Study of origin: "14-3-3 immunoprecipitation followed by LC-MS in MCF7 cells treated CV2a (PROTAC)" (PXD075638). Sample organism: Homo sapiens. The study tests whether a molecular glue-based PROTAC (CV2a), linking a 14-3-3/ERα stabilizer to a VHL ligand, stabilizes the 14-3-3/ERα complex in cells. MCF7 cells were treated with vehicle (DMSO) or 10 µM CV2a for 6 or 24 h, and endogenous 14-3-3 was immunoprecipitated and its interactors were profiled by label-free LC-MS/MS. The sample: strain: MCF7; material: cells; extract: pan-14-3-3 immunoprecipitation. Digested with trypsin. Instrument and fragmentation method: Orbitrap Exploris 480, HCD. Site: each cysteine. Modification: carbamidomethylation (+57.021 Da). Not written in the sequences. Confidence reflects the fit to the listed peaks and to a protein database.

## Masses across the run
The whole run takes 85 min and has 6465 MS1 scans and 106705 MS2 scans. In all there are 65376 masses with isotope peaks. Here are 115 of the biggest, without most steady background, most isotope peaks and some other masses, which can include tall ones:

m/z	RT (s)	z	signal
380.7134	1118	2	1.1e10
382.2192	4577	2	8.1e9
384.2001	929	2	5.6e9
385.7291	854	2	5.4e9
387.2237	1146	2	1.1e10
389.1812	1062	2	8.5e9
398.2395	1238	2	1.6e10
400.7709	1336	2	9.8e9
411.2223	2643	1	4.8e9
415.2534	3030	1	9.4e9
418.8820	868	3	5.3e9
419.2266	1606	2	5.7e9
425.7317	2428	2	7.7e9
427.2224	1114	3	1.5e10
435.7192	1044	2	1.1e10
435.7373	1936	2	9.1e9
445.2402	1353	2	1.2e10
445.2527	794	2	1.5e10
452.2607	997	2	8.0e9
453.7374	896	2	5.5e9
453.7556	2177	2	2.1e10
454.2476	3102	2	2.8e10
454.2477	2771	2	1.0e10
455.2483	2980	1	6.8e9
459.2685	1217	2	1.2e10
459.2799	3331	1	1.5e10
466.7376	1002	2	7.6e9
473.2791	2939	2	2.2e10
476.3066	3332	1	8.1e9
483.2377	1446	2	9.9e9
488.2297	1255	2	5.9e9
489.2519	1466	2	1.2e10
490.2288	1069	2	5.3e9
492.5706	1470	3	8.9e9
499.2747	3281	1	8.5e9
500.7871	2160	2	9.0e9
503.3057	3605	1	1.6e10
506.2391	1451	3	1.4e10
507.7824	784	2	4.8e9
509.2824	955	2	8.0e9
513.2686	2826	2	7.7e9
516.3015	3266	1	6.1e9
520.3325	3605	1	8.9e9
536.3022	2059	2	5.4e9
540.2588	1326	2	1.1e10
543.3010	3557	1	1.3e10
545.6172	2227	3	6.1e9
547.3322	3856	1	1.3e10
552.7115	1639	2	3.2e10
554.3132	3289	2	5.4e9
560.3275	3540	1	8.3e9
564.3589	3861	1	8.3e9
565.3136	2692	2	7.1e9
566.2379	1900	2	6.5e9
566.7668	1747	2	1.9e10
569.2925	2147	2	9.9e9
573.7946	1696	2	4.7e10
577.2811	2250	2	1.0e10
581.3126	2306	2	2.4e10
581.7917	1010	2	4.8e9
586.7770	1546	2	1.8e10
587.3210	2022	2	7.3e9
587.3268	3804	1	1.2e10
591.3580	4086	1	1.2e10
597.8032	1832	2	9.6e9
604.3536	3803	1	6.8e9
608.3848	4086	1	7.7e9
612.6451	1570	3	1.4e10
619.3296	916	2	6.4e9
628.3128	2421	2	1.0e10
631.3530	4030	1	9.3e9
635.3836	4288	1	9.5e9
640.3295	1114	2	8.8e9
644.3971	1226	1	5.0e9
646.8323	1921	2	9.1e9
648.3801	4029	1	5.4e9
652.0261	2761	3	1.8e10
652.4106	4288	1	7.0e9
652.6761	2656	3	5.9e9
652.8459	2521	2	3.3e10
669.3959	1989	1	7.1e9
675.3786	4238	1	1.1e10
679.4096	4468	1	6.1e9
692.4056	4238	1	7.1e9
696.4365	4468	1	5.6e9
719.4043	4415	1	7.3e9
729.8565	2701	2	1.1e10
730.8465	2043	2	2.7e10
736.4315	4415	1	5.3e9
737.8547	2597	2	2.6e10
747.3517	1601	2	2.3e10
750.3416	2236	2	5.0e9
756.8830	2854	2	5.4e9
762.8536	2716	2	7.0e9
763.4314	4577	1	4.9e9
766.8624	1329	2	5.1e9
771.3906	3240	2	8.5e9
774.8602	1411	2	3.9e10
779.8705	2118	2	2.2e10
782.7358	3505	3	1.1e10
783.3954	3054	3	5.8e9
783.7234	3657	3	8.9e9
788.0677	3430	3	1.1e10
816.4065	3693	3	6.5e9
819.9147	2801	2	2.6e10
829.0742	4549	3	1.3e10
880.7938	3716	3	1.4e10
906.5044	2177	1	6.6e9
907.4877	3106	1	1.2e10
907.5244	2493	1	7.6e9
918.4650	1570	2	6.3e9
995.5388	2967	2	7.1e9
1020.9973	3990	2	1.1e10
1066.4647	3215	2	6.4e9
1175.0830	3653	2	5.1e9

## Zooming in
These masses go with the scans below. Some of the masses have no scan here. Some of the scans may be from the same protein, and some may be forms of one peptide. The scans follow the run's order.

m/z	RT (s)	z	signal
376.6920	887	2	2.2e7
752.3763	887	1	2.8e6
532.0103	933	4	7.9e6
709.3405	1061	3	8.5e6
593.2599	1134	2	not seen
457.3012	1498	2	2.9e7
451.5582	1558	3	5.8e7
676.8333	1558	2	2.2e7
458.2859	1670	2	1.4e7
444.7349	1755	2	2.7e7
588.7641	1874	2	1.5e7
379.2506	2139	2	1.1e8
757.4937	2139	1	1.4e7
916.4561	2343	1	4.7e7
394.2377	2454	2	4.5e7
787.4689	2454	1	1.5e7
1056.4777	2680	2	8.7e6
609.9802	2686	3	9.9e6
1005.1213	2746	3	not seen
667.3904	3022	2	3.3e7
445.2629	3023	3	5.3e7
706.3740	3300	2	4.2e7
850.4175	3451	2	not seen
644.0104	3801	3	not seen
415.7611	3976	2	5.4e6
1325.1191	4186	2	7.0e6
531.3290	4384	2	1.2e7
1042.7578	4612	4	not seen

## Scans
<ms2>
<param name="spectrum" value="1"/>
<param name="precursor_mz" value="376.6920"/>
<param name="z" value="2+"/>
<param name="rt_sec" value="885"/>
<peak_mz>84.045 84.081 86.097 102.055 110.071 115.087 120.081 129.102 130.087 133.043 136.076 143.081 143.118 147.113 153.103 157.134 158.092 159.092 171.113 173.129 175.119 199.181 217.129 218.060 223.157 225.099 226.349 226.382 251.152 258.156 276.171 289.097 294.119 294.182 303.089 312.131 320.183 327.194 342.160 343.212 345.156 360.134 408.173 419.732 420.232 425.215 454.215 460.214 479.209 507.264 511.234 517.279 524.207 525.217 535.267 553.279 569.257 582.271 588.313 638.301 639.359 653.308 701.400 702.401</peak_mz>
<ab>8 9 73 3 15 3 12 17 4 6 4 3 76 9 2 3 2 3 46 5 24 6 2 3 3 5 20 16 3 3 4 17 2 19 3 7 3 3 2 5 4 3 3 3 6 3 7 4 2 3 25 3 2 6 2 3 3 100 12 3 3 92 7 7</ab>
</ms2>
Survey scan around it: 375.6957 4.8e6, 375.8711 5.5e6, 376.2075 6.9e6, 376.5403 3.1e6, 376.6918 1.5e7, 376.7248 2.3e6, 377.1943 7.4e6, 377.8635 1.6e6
Assignment: VAAGCFK
Match probability: 0.99
Alternative assignments: nothing close
Source protein: Protein furry homolog-like (FRYL, O94915)
Fragment ions: 582.27 y5, 653.31 y6, 143.12 a2, 171.11 b2, 511.23 y4, 294.18 y2, 129.10 y1-18, 289.10 AGC internal, 120.08 Imm-F, 84.08 Imm-K-17, 147.11 y1, 454.22 y3, 133.04 Imm-C(cam), 130.09 y1-17, 276.17 y2-18, 143.08 AA internal, 360.13 AAGC internal, 218.06 GC internal, 115.09 AA-28 internal, 153.10 b2-18

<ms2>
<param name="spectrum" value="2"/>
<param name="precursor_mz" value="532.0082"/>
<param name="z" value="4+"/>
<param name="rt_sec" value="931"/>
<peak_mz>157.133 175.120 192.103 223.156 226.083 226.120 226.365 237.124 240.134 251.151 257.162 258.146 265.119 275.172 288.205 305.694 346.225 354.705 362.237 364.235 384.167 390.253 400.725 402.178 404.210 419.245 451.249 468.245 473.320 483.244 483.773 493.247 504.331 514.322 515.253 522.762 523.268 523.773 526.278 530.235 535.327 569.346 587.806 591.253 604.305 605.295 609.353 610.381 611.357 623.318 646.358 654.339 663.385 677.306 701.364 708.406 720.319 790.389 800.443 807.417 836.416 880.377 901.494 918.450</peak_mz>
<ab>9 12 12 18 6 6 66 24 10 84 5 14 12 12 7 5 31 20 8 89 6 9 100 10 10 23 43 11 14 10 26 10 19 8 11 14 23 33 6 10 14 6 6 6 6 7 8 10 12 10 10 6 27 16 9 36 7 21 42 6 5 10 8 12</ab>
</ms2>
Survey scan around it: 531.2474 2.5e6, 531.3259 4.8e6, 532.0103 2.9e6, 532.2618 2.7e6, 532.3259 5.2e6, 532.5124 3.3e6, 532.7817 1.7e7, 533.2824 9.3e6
Assignment: NQDTQHGVANGASHPPPLER
Match probability: 0.90
Alternative assignments: nothing close
Source protein: Protein furry homolog-like (FRYL, O94915)
Fragment ions: 708.41 y6, 354.71 y6^2, 175.12 y1, 611.36 y5, 880.38 b8, 623.32 y12^2, 701.36 y14^2, 226.08 b2-17, 587.81 y11^2

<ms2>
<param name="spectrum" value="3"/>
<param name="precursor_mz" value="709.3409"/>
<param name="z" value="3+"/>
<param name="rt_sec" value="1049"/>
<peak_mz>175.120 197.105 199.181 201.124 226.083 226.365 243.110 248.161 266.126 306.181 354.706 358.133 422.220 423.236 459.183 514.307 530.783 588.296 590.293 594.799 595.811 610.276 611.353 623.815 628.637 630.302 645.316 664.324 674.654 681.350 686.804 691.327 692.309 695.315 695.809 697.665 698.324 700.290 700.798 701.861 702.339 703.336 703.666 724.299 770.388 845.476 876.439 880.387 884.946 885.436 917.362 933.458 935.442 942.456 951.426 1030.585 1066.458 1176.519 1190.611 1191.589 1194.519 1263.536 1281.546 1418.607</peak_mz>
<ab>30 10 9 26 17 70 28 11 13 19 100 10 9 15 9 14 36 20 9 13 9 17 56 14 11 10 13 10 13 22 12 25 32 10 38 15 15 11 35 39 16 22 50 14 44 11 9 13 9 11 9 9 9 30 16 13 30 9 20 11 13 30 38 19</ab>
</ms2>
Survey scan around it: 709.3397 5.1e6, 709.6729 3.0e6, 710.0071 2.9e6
Relative to scan 2, the neutral mass is about 1.00 Da heavier. The peaks in common include that scan's b8, y1, y5 and y6^2. Moved by the same mass, divided by the ion's charge: scan 2's y11^2 to 588.30, y12^2 to 623.82, y14^2 to 701.86.
Assignment: NQDTQHGVAN[+0.9840]GASHPPPLER
Match probability: 0.99
Alternative assignments: nothing close
Source protein: Protein furry homolog-like (FRYL, O94915)
Fragment ions: 354.71 y6^2, 611.35 y5, 703.67 precursor-17^3, 770.39 y15^2, 701.86 y14^2, 1281.55 b13, 530.78 y10^2, 700.80 b14-18^2, 942.46 y18^2, 175.12 y1, 1263.54 b13-18, 1066.46 b10, 243.11 b2, 703.34 precursor-18^3, 588.30 y11^2, 306.18 y5^2, 1418.61 b14, 226.08 b2-17, 951.43 b9, 423.24 y7^2, 623.82 y12^2, 724.30 b6, 1194.52 b12, 880.39 b8, 266.13 QH internal, 628.64 y18^3, 358.13 b3, 933.46 y18-18^2, 884.95 y17^2, 459.18 b4, 876.44 y17-17^2, 590.29 y17^3

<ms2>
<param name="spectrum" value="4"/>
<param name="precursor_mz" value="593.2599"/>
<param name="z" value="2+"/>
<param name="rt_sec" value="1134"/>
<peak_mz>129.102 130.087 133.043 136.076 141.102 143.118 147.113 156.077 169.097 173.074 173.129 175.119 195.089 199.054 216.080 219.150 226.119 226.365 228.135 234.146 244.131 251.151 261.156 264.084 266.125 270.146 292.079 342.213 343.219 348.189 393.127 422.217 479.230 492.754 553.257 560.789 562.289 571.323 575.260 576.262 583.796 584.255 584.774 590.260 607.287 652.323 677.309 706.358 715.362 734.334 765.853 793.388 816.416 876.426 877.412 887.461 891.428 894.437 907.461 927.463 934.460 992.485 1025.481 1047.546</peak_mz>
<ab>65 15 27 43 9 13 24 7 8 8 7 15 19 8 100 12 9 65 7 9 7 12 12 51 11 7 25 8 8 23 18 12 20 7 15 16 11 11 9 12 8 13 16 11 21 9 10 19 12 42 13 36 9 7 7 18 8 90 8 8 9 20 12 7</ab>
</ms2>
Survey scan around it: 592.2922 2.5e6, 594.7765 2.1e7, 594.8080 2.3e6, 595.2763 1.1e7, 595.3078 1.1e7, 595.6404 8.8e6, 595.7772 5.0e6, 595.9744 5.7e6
Assignment: CMTSVQMSNK
Match probability: 0.99
Alternative assignments: nothing close
Source protein: Protein furry homolog-like (FRYL, O94915)
Fragment ions: 894.44 y8, 129.10 y1-18, 264.08 a2, 793.39 y7, 133.04 a1, 292.08 b2, 147.11 y1, 348.19 y3, 607.29 y5, 479.23 y4, 706.36 y6, 393.13 b3, 130.09 y1-17, 584.26 precursor-18^2, 261.16 y2, 1025.48 y9, 590.26 y5-17, 244.13 y2-17, 876.43 y8-18, 877.41 y8-17

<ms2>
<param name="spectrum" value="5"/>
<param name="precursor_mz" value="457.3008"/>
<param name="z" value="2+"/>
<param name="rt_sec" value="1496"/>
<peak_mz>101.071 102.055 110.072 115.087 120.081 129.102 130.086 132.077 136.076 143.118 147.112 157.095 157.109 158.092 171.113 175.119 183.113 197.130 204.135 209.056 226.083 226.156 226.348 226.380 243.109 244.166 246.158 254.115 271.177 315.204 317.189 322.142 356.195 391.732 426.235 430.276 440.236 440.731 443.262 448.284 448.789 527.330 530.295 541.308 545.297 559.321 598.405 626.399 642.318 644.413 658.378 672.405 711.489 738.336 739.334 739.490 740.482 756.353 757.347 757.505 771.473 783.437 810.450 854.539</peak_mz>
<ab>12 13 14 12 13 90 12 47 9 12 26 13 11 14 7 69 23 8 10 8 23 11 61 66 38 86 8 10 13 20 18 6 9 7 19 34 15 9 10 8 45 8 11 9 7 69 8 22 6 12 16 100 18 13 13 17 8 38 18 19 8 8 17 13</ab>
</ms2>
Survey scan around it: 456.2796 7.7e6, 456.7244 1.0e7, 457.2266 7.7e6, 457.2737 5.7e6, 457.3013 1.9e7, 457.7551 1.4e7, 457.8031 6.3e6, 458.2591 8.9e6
Assignment: RLAVSVLR
Match probability: 0.85
Alternative assignments: something else (0.15)
Source protein: Protein furry homolog-like (FRYL, O94915)
Fragment ions: 175.12 y1, 448.79 precursor-17^2, 626.40 b6, 757.51 y7, 711.49 a7, 739.49 b7, 158.09 y1-17, 271.18 y2-17, 644.41 y6, 157.11 y1-18, 527.33 b5, 598.41 a6

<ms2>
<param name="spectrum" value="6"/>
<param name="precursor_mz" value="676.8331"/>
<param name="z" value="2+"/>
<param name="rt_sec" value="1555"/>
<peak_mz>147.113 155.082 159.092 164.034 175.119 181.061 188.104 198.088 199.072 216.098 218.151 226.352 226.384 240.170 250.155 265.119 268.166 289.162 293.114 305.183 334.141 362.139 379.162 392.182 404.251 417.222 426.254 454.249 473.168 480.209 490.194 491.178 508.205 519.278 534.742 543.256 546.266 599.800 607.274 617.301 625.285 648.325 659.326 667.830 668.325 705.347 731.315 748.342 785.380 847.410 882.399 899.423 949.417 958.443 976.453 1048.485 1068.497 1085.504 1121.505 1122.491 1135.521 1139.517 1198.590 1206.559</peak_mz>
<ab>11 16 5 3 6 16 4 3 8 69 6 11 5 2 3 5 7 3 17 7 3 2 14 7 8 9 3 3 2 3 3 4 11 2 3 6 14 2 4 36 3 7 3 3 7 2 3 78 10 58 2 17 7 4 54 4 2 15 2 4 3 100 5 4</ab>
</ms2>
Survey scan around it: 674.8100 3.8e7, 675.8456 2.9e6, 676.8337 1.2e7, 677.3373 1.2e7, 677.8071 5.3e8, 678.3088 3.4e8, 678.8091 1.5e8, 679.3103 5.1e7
Assignment: GPLWNHEDVSAK
Match probability: 0.99
Alternative assignments: nothing close
Source protein: Protein furry homolog-like (FRYL, O94915)
Fragment ions: 899.42 y8, 155.08 b2, 1085.50 y9, 147.11 y1, 785.38 y7, 404.25 y4, 648.33 y6, 305.18 y3, 268.17 b3, 668.33 precursor-17^2, 949.42 b8, 543.26 y9^2, 218.15 y2, 159.09 Imm-W, 1198.59 y10, 1048.49 b9, 1206.56 b11, 426.25 a4, 1135.52 b10, 667.83 precursor-18^2, 534.74 y9-17^2, 454.25 b4, 250.16 b3-18, 599.80 y10^2, 519.28 y5, 882.40 y8-17, 705.35 b6, 240.17 a3
Probable second peptide in the scan: SQYEVMAEQNR (2+), giving 175.12 y1, 216.10 b2, 289.16 y2, 379.16 b3, 417.22 y3, 508.21 b4, 546.27 y4, 607.27 b5, 617.30 y5, 748.34 y6, 847.41 y7, 976.45 y8, 1139.52 y9

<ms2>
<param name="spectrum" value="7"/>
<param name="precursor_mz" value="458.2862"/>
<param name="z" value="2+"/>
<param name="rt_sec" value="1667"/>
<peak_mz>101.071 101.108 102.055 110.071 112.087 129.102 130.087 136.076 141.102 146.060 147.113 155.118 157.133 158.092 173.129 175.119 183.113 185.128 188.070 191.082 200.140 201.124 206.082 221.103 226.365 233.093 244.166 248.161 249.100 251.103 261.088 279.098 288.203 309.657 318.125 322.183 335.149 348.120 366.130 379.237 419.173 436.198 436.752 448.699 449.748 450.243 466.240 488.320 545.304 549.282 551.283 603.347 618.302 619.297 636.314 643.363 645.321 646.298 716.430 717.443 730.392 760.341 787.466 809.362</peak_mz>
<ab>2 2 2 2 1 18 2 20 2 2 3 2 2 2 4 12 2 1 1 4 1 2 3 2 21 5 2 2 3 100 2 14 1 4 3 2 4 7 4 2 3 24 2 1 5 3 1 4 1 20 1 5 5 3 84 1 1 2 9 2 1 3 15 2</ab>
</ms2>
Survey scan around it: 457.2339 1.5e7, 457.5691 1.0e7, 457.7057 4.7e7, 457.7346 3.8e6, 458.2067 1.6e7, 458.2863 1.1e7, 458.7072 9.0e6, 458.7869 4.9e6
Assignment: KALDSILR
Match probability: 0.90
Alternative assignments: nothing close
Source protein: Protein furry homolog-like (FRYL, O94915)
Fragment ions: 787.47 y7, 175.12 y1, 716.43 y6, 603.35 y5, 488.32 y4, 101.11 a1, 183.11 b2-17, 158.09 y1-17, 200.14 b2, 288.20 y2, 112.09 Imm-R-17

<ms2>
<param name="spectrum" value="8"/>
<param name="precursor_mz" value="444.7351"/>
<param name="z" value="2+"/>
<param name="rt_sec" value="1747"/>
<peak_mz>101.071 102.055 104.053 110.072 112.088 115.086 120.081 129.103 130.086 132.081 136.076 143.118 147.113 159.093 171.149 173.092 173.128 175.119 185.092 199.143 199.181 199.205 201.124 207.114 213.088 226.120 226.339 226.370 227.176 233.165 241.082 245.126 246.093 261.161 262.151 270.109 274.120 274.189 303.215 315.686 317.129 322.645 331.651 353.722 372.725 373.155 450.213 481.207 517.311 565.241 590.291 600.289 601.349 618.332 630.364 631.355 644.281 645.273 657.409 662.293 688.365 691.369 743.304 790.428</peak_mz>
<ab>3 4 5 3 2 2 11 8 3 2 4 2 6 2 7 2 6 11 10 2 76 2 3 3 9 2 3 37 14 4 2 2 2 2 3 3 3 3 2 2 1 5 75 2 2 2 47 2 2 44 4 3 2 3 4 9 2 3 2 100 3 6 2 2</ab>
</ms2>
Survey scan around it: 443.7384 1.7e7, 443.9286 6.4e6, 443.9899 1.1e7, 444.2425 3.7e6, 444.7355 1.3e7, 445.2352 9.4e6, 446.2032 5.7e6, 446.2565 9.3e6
Assignment: LIPDGMSR
Match probability: 0.98
Alternative assignments: nothing close
Source protein: Protein furry homolog-like (FRYL, O94915)
Fragment ions: 662.29 y6, 199.18 a2, 331.65 y6^2, 450.21 y4, 565.24 y5, 227.18 b2, 175.12 y1, 185.09 PD-28 internal, 213.09 PD internal, 322.65 y6-18^2, 104.05 Imm-M, 270.11 PDG internal, 645.27 y6-17, 274.12 y5-18^2, 262.15 y2, 644.28 y6-18, 245.13 y2-17, 112.09 Imm-R-17

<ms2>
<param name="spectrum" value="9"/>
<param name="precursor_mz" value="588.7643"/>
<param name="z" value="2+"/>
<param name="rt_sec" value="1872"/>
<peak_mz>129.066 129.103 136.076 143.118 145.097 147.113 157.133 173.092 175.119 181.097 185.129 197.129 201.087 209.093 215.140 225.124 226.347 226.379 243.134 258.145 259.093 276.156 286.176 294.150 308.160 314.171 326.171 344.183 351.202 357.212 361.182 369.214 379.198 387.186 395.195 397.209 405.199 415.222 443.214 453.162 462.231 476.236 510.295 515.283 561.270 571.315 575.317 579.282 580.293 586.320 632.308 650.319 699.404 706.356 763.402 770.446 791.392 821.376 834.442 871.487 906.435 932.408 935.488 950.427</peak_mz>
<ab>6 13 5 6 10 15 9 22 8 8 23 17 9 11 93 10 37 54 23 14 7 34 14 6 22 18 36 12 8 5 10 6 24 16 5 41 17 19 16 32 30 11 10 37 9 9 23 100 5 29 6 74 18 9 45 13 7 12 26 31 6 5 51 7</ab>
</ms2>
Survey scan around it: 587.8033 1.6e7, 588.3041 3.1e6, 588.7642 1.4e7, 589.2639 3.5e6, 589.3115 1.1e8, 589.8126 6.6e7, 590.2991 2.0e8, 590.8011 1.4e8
Assignment: EPEDMITGER
Match probability: 0.90
Alternative assignments: nothing close
Source protein: Protein furry homolog-like (FRYL, O94915) (or a close relative)
Fragment ions: 453.16 b4-18, 462.23 y4, 575.32 y5, 821.38 y7, 209.09 b2-18, 361.18 y3, 706.36 y6, 175.12 y1, 950.43 y8, 932.41 y8-18
Probable second peptide in the scan: EITALAPSTM[+15.9949]K (2+), giving 147.11 y1, 243.13 b2, 294.15 y2, 344.18 b3, 395.20 y3, 415.22 b4, 579.28 y5, 650.32 y6, 763.40 y7, 834.44 y8, 935.49 y9

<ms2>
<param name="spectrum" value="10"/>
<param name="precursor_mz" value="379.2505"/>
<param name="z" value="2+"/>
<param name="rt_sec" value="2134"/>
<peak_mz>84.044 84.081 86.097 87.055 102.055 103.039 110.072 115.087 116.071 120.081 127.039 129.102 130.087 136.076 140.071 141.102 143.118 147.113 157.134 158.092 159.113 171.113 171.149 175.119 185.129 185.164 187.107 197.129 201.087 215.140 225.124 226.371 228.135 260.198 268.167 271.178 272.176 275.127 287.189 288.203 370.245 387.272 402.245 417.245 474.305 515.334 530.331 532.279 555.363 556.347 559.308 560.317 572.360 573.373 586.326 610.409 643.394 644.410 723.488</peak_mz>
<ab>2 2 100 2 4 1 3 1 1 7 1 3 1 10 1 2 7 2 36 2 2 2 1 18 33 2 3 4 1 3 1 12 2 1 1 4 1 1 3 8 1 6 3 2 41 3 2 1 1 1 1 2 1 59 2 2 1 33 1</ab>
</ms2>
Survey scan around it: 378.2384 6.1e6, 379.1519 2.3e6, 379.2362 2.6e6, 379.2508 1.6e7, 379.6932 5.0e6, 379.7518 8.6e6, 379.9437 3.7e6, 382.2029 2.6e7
Assignment: LAVSVLR
Match probability: 0.99
Alternative assignments: nothing close
Source protein: Protein furry homolog-like (FRYL, O94915)
Fragment ions: 86.10 Imm-L/I, 573.37 y5, 474.31 y4, 157.13 a2, 185.13 b2, 644.41 y6, 175.12 y1, 288.20 y2, 143.12 AV-28 internal, 387.27 y3, 271.18 y2-17, 187.11 VS internal, 287.19 y5^2, 158.09 y1-17, 171.11 AV internal, 159.11 VS-28 internal, 370.25 precursor-18^2, 556.35 y5-17, 555.36 y5-18

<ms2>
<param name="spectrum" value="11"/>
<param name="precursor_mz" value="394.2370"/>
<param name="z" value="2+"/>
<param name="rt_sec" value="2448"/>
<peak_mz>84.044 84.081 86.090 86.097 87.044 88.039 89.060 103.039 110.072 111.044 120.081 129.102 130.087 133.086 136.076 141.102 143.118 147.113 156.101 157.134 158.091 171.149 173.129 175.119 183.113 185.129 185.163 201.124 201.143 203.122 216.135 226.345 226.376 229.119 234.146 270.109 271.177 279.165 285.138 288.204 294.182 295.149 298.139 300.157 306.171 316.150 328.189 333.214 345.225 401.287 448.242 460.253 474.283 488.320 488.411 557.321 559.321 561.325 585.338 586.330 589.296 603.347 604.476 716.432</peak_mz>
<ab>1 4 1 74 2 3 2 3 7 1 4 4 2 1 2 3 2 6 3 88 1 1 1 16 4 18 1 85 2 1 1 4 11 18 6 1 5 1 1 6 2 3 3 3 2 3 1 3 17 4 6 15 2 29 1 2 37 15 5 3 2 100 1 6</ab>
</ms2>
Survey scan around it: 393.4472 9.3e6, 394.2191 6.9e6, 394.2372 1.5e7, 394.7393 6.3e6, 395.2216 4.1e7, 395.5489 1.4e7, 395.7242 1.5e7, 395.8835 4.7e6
Compared with scan 7, the neutral mass is about 128.10 Da lighter. Shared peaks include scan 7's y1, y2, y4, y5 and y6.
Assignment: ALDSILR
Match probability: 0.85
Alternative assignments: ALDSIIR (0.15)
The I/L forms fit the peaks equally well.
Source protein: Protein furry homolog-like (FRYL, O94915) (or a close relative)
Fragment ions (top candidate): 603.35 y5, 157.13 a2, 201.12 SI internal, 86.10 Imm-L/I, 488.32 y4, 229.12 LD internal, 185.13 b2, 175.12 y1, 716.43 y6, 288.20 y2, 585.34 y5-18, 271.18 y2-17, 401.29 y3, 183.11 SI-18 internal, 316.15 LDS internal, 300.16 b3, 88.04 Imm-D, 298.14 LDS-18 internal, 158.09 y1-17, 173.13 SI-28 internal

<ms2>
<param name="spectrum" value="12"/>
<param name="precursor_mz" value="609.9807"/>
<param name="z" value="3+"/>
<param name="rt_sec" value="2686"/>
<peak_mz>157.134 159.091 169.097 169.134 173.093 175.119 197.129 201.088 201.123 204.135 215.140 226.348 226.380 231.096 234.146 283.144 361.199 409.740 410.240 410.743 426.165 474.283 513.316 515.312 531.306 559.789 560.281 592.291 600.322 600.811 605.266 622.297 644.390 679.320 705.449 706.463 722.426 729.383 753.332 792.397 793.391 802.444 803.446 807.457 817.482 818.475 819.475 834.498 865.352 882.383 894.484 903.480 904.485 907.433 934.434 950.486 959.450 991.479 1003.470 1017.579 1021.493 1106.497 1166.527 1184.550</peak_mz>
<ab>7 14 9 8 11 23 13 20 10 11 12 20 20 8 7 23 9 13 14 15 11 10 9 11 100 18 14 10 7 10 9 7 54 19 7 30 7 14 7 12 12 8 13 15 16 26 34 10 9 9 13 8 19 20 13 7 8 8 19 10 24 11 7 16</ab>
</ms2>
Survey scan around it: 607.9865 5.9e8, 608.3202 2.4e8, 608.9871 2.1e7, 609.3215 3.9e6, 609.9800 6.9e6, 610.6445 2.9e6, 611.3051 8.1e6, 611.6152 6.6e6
Assignment: KVNTTTSSDSYIGLWR
Match probability: 0.99
Alternative assignments: nothing close
Source protein: Protein furry homolog-like (FRYL, O94915)
Fragment ions: 531.31 y4, 644.39 y5, 1021.49 b10, 175.12 y1, 1003.47 b10-18, 1184.55 b11, 807.46 y6, 159.09 Imm-W, 894.48 y7, 592.29 y10^2, 474.28 y3, 361.20 y2, 1166.53 b11-18

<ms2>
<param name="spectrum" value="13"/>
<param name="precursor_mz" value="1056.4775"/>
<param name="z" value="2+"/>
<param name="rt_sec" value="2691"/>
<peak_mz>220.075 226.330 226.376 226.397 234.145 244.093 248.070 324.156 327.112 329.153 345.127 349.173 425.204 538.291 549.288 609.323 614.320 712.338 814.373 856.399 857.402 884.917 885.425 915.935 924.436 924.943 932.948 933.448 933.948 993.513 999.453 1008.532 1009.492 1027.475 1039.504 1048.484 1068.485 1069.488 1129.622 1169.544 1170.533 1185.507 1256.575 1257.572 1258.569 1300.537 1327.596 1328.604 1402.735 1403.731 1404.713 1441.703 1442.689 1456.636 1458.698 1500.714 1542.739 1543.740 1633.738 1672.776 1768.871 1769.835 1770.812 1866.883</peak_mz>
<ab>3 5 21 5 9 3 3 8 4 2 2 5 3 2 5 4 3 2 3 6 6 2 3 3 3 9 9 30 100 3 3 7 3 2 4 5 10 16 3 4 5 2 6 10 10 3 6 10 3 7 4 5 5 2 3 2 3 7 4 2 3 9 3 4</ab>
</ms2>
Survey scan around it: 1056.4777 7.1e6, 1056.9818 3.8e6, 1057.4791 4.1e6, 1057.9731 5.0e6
Assignment: CSPPETLASTPDSGYSIDSK
Match probability: 0.99
Alternative assignments: nothing close
Source protein: Protein furry homolog-like (FRYL, O94915)
Fragment ions: 1258.57 y12 M+2, 1068.49 y10, 1257.57 y12 M+1, 234.15 y2, 932.95 y18^2, 1256.58 y12, 857.40 b8 M+1, 856.40 b8, 1327.60 y13, 349.17 y3, 549.29 y5, 327.11 b3-18, 1169.54 y11, 248.07 b2, 220.08 a2, 924.44 y18-17^2, 712.34 y6, 345.13 b3

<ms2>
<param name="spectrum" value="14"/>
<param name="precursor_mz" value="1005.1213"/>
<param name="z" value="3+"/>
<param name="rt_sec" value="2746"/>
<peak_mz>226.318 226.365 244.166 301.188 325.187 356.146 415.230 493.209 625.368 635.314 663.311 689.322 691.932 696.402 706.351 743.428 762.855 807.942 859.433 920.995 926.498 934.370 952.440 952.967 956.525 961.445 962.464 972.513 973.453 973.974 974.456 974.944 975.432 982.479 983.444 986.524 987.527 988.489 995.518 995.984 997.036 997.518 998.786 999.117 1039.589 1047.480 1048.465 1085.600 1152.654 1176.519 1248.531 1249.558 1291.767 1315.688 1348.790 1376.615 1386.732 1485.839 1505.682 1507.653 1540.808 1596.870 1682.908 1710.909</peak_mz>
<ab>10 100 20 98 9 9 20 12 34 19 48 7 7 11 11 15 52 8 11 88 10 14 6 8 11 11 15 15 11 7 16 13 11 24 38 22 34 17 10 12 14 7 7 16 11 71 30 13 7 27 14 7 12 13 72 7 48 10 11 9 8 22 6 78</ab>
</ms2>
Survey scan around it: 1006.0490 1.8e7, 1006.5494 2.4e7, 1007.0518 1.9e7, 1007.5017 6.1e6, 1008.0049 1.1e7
Assignment: EVGRPMCMTSVQMSNKEPEDMITGER via the M+1 peak
Match probability: 0.60
Alternative assignments: something else (0.40)
Source protein: Protein furry homolog-like (FRYL, O94915), if the peptide is right
Fragment ions: 1047.48 y9, 983.44 b17^2, 1176.52 y10, 999.12 precursor-17^3, 1248.53 b11, 706.35 y6, 1505.68 y13, 1507.65 b13, 1376.62 b12, 689.32 y6-17, 998.79 precursor-18^3

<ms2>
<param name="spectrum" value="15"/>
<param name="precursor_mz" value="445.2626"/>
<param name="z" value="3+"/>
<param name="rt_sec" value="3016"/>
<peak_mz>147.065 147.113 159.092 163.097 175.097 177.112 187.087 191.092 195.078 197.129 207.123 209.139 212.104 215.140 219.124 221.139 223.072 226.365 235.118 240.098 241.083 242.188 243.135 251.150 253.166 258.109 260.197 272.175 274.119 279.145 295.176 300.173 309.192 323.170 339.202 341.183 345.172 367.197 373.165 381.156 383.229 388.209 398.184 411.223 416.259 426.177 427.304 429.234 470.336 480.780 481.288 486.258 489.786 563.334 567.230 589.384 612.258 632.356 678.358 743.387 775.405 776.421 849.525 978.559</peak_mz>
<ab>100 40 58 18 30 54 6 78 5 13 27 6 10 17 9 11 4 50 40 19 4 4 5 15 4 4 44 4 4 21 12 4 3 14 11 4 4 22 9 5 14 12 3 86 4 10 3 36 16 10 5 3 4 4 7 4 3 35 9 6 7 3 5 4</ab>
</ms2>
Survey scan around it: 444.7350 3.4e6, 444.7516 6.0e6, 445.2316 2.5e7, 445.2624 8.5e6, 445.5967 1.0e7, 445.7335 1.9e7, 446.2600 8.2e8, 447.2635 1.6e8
Assignment: ELIEELHPIIK
Match probability: 0.90
Alternative assignments: nothing close
Source protein: Protein furry homolog-like (FRYL, O94915)
Fragment ions: 260.20 y2, 147.11 y1, 215.14 a2, 470.34 y4, 480.78 y8-18^2, 243.14 b2, 849.53 y7, 978.56 y8, 489.79 y8^2, 416.26 y7-18^2, 242.19 y2-18

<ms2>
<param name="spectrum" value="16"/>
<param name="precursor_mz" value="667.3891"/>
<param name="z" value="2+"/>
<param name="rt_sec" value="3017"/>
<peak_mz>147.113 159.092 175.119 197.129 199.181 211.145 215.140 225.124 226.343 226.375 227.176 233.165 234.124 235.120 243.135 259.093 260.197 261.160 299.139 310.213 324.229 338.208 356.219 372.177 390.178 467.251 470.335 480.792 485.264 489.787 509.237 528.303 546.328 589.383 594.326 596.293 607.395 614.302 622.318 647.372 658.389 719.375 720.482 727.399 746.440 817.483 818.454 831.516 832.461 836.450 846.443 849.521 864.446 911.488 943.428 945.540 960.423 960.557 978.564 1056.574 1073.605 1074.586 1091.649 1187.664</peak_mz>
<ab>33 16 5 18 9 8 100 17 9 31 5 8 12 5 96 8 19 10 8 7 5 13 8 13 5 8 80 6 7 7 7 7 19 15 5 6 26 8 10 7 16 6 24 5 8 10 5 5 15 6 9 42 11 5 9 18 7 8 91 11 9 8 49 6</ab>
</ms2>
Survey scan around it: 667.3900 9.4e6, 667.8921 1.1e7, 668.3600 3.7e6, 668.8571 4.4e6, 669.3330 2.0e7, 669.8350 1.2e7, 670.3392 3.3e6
The same neutral mass as scan 15, in a different charge state and at about the same time. The peaks in common include that scan's b2, y1, y2, y4, y7, y8 and y8^2.
Assignment: ELIEELHPIIK
Match probability: 0.99
Alternative assignments: nothing close
Source protein: Protein furry homolog-like (FRYL, O94915)
Fragment ions: 215.14 a2, 243.14 b2, 978.56 y8, 470.34 y4, 1091.65 y9, 849.52 y7, 147.11 y1, 607.40 y5, 720.48 y6, 260.20 y2, 546.33 y9^2, 225.12 b2-18, 658.39 precursor-18^2, 338.21 b3-18, 372.18 IEE internal, 1056.57 b9-18, 864.45 b7, 199.18 LI-28 internal, 846.44 b7-18, 259.09 EE internal, 356.22 b3, 211.15 PI internal, 960.56 y8-18, 614.30 b5, 467.25 b4-18, 1074.59 b9, 509.24 EELH internal, 489.79 y8^2, 485.26 b4, 596.29 b5-18, 1187.66 b10, 836.45 a7, 227.18 LI internal, 831.52 y7-18, 324.23 PII internal, 235.12 HP internal

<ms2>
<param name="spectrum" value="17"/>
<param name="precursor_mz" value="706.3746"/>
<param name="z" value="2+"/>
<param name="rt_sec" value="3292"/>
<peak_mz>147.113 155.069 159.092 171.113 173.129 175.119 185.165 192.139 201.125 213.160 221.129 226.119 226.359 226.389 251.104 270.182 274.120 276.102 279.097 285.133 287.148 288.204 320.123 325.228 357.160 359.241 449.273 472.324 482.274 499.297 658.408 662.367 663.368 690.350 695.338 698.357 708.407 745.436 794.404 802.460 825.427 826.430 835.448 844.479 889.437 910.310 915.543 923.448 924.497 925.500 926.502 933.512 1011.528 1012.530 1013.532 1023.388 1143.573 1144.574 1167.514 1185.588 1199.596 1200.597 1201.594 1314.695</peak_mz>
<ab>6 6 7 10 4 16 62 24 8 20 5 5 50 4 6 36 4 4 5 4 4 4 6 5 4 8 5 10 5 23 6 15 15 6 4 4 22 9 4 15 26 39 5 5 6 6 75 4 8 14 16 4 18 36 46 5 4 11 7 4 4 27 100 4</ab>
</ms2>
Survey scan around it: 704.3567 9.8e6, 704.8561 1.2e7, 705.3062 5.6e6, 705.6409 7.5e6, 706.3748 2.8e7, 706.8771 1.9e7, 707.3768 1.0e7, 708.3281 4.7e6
Assignment: VIGMSVYYPQVR
Match probability: 0.99
Alternative assignments: nothing close
Source protein: Protein furry homolog-like (FRYL, O94915)
Fragment ions: 185.17 a2, 270.18 b3, 825.43 y6, 499.30 y4, 213.16 b2, 1011.53 y8, 175.12 y1, 662.37 y5, 924.50 y7, 482.27 y4-17, 1199.60 y10, 276.10 GMS internal

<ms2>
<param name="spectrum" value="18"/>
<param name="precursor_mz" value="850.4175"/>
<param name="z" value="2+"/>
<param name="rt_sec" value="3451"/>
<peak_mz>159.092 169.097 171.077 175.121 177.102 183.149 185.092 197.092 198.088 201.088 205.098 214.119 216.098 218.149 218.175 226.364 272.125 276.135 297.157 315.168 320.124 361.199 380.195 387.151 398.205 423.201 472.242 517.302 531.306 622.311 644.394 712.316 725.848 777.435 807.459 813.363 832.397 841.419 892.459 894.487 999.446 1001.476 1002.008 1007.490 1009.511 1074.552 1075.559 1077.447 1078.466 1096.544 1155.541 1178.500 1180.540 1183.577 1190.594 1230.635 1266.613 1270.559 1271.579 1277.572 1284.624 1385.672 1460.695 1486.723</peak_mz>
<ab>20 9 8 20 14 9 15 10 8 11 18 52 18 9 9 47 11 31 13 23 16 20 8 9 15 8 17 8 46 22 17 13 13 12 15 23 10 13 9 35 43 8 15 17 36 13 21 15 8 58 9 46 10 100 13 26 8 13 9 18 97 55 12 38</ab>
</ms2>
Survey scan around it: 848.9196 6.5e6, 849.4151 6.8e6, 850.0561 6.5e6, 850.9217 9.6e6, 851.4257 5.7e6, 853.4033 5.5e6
Relative to scan 12, the neutral mass is about 128.10 Da lighter. Shared peaks include scan 12's y1, y2, y4, y5, y6 and y7.
Assignment: VNTTTSSDSYIGLWR
Match probability: 0.99
Alternative assignments: nothing close
Source protein: Protein furry homolog-like (FRYL, O94915)
Fragment ions: 1183.58 y10, 1284.62 y11, 1096.54 y9, 1385.67 y12, 214.12 b2, 531.31 y4, 1486.72 y13, 1009.51 y8, 894.49 y7, 315.17 b3, 159.09 Imm-W, 361.20 y2, 175.12 y1, 216.10 NT internal, 644.39 y5, 398.21 b4-18, 807.46 y6, 297.16 b3-18, 841.42 precursor-18^2, 197.09 b2-17, 1266.61 y11-18, 198.09 NT-18 internal

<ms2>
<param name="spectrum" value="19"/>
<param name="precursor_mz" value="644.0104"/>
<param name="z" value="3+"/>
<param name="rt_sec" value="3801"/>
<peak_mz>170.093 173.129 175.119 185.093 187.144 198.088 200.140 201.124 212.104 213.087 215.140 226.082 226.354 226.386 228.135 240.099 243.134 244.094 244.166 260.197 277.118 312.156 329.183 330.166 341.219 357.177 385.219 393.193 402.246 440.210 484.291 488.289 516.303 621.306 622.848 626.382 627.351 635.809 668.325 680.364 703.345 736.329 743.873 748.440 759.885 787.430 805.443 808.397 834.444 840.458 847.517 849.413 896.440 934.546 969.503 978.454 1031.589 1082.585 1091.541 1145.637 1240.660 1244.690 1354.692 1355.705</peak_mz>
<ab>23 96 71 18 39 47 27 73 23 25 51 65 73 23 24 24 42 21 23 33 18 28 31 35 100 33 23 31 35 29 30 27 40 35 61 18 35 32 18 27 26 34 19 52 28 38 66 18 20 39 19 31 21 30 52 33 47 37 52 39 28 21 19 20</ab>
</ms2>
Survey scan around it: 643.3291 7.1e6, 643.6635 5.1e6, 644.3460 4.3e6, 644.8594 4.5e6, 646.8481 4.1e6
Assignment: [+42.0106]-SNITIDPDVKPGEYVIK
Match probability: 0.90
Alternative assignments: nothing close
Source protein: Protein furry homolog-like (FRYL, O94915)
Fragment ions: 805.44 y7, 226.08 b2-18, 622.85 y11^2, 787.43 y14^2, 357.18 b3, 260.20 y2, 329.18 a3, 440.21 b4-18, 680.36 y12^2, 244.09 b2, 1244.69 y11, 668.33 b6-18
Probable second peptide in the scan: ISIEMNGTLEDQLSHLK (3+), giving 201.12 b2, 484.29 y4, 840.46 y7, 969.50 y8, 1082.59 y9, 1240.66 y11, 1354.69 y12

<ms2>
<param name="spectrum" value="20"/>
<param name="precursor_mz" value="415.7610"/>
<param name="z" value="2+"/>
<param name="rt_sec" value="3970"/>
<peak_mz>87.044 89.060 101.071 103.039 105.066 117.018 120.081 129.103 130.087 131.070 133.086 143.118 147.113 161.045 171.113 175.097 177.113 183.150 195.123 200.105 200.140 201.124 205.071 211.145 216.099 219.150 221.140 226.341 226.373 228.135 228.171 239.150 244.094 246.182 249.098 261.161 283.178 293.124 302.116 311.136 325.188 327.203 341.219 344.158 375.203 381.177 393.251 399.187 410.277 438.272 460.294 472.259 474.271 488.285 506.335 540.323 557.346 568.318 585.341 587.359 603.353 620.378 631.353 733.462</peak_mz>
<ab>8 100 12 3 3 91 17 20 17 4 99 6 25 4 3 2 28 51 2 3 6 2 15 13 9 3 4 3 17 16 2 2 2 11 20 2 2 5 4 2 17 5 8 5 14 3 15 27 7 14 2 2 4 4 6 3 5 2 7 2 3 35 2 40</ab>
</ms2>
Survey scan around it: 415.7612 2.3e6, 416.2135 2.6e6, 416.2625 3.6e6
Assignment: PLNIFVK
Match probability: 0.99
Alternative assignments: nothing close
Source protein: Protein furry homolog-like (FRYL, O94915) (or a close relative)
Fragment ions: 183.15 a2, 733.46 y6, 620.38 y5, 147.11 y1, 129.10 y1-18, 130.09 y1-17, 325.19 b3, 120.08 Imm-F, 393.25 y3, 375.20 NIF internal, 438.27 b4, 211.15 b2, 246.18 y2, 341.22 LNI internal, 585.34 b5, 410.28 a4, 506.34 y4, 557.35 a5, 474.27 NIFV internal, 488.29 LNIF internal, 603.35 y5-17, 568.32 b5-17, 228.17 y2-18

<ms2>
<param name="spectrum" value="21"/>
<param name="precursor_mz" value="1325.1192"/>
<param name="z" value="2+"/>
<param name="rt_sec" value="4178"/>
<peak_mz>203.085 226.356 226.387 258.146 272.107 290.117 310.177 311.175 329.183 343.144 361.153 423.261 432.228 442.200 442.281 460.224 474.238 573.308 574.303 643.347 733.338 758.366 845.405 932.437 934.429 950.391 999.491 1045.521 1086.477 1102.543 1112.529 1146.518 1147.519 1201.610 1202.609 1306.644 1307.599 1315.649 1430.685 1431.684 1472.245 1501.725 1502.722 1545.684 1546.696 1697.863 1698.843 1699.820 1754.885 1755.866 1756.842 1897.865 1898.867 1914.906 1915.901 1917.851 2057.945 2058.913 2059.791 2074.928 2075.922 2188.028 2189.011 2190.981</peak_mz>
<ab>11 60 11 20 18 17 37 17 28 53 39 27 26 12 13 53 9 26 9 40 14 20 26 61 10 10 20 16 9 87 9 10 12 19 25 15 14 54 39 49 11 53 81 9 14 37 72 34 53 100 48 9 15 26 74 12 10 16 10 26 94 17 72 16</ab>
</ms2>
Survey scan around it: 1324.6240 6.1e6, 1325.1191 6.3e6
Assignment: AMSAVLCCGPVADNVGLSSDGYLYK via the M+2 peak
Match probability: 0.99
Alternative assignments: nothing close
Source protein: Protein furry homolog-like (FRYL, O94915)
Fragment ions: 2075.92 y19 M+1, 1102.54 y10, 1502.72 y14 M+1, 1915.90 y18 M+1, 932.44 y8, 1315.65 y12, 343.14 b4-18, 460.22 b5, 1501.73 y14, 1431.68 y13 M+1, 643.35 y5, 1430.69 y13, 361.15 b4, 310.18 y2, 423.26 y3, 1914.91 y18, 573.31 b6, 432.23 a5, 2074.93 y19, 845.41 y7, 1202.61 y11 M+1, 258.15 SAV internal, 758.37 y6, 1201.61 y11, 272.11 b3-18, 290.12 b3, 2188.03 y20, 1045.52 y9, 1898.87 y18-17 M+1, 733.34 b7, 1546.70 b15 M+1, 1147.52 b11 M+1, 203.09 b2, 1146.52 b11, 950.39 b9, 1545.68 b15, 1897.87 y18-17

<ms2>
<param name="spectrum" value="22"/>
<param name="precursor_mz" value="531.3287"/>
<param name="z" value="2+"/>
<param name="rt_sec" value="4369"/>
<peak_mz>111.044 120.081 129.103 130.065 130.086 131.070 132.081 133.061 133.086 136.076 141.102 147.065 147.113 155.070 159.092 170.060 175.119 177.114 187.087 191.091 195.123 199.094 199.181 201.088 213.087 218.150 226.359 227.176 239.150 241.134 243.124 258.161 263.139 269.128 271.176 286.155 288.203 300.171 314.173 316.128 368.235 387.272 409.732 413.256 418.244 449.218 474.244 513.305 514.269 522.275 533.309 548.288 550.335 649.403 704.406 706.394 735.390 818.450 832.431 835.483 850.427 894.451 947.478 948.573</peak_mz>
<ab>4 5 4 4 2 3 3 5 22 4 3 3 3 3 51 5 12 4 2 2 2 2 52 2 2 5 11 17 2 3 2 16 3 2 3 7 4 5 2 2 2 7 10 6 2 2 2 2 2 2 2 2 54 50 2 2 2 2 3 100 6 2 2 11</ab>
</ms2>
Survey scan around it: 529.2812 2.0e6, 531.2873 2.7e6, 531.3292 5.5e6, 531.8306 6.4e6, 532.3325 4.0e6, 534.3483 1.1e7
Assignment: LLWVYVIR
Match probability: 0.99
Alternative assignments: nothing close
Source protein: Protein furry homolog-like (FRYL, O94915)
Fragment ions: 835.48 y6, 550.34 y4, 199.18 a2, 159.09 Imm-W, 649.40 y5, 227.18 b2, 258.16 WV-28 internal, 175.12 y1, 948.57 y7, 409.73 y6-17^2, 387.27 y3, 286.16 WV internal, 413.26 b3, 300.17 LW internal, 136.08 Imm-Y, 288.20 y2, 271.18 y2-17, 263.14 VY internal, 449.22 WVY internal, 818.45 y6-17, 418.24 y6^2, 548.29 WVYV internal, 533.31 y4-17

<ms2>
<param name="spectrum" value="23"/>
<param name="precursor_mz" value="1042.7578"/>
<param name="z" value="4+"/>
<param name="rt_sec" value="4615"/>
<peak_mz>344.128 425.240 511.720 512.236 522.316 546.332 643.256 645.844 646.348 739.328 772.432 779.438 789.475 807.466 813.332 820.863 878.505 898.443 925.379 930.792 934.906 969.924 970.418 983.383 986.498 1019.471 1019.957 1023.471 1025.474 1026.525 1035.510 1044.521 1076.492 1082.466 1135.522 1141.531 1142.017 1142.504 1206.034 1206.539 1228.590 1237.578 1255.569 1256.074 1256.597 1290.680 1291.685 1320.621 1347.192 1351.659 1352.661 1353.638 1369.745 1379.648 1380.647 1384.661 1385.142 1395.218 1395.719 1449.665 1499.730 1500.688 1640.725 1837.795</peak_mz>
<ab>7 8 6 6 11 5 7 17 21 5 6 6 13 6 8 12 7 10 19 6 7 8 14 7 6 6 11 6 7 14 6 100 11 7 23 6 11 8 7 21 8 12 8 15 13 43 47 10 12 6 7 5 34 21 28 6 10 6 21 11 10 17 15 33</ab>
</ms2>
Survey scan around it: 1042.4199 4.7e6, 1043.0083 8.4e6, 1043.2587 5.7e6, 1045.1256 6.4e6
Assignment: VMEHNQGEPLPFPPAGGCWSPLVDYVPETSSPGLPLHR
Match probability: 0.60
Alternative assignments: something else (0.40)
Source protein: Protein furry homolog-like (FRYL, O94915), if the peptide is right
Fragment ions: 1291.69 y12 M+1, 1290.68 y12, 1380.65 b12 M+1, 1135.52 b10, 646.35 y12^2 M+1, 1379.65 b12, 925.38 b8, 645.84 y12^2, 789.48 y7, 522.32 y4, 511.72 b9^2

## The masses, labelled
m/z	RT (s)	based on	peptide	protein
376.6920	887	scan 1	VAAGCFK	FRYL
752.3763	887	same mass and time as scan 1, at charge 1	VAAGCFK	FRYL
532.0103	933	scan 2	NQDTQHGVANGASHPPPLER	FRYL
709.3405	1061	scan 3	NQDTQHGVAN[+0.9840]GASHPPPLER	FRYL
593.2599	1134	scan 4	CMTSVQMSNK	FRYL
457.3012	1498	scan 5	RLAVSVLR	FRYL
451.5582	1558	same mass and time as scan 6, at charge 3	GPLWNHEDVSAK	FRYL
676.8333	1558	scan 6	GPLWNHEDVSAK	FRYL
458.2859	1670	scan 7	KALDSILR	FRYL
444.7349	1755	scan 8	LIPDGMSR	FRYL
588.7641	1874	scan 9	EPEDMITGER	FRYL (or a close relative)
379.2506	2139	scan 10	LAVSVLR	FRYL
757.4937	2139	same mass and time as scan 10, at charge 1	LAVSVLR	FRYL
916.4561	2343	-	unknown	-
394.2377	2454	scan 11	ALDSILR	FRYL (or a close relative)
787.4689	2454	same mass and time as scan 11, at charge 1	ALDSILR	FRYL (or a close relative)
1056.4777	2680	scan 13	CSPPETLASTPDSGYSIDSK	FRYL
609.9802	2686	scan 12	KVNTTTSSDSYIGLWR	FRYL
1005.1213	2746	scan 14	EVGRPMCMTSVQMSNKEPEDMITGER via the M+1 peak (uncertain)	FRYL, if the peptide is right
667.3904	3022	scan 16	ELIEELHPIIK	FRYL
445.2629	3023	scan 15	ELIEELHPIIK	FRYL
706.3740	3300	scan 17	VIGMSVYYPQVR	FRYL
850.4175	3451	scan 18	VNTTTSSDSYIGLWR	FRYL
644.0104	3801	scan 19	[+42.0106]-SNITIDPDVKPGEYVIK	FRYL
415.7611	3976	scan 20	PLNIFVK	FRYL (or a close relative)
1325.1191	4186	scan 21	AMSAVLCCGPVADNVGLSSDGYLYK via the M+2 peak	FRYL
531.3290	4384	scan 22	LLWVYVIR	FRYL
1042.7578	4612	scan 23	VMEHNQGEPLPFPPAGGCWSPLVDYVPETSSPGLPLHR (uncertain)	FRYL, if the peptide is right

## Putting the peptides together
- Scans 1, 2, 3, 4, 5, 6, 7, 8, 9, 10, 11, 12, 13, 15, 16, 17, 18, 19, 20, 21 and 22: 19 peptides of Protein furry homolog-like (FRYL, O94915). These scans cover residues 2-18, 362-369, 403-409, 501-520, 531-550, 567-574, 658-677, 704-711, 850-865, 888-907, 950-960, 1111-1135, 1184-1190 and 1763-1774 of its 3013 residues. 3 of the peptides could also come from a close relative. Scans 14 and 23 may belong here too.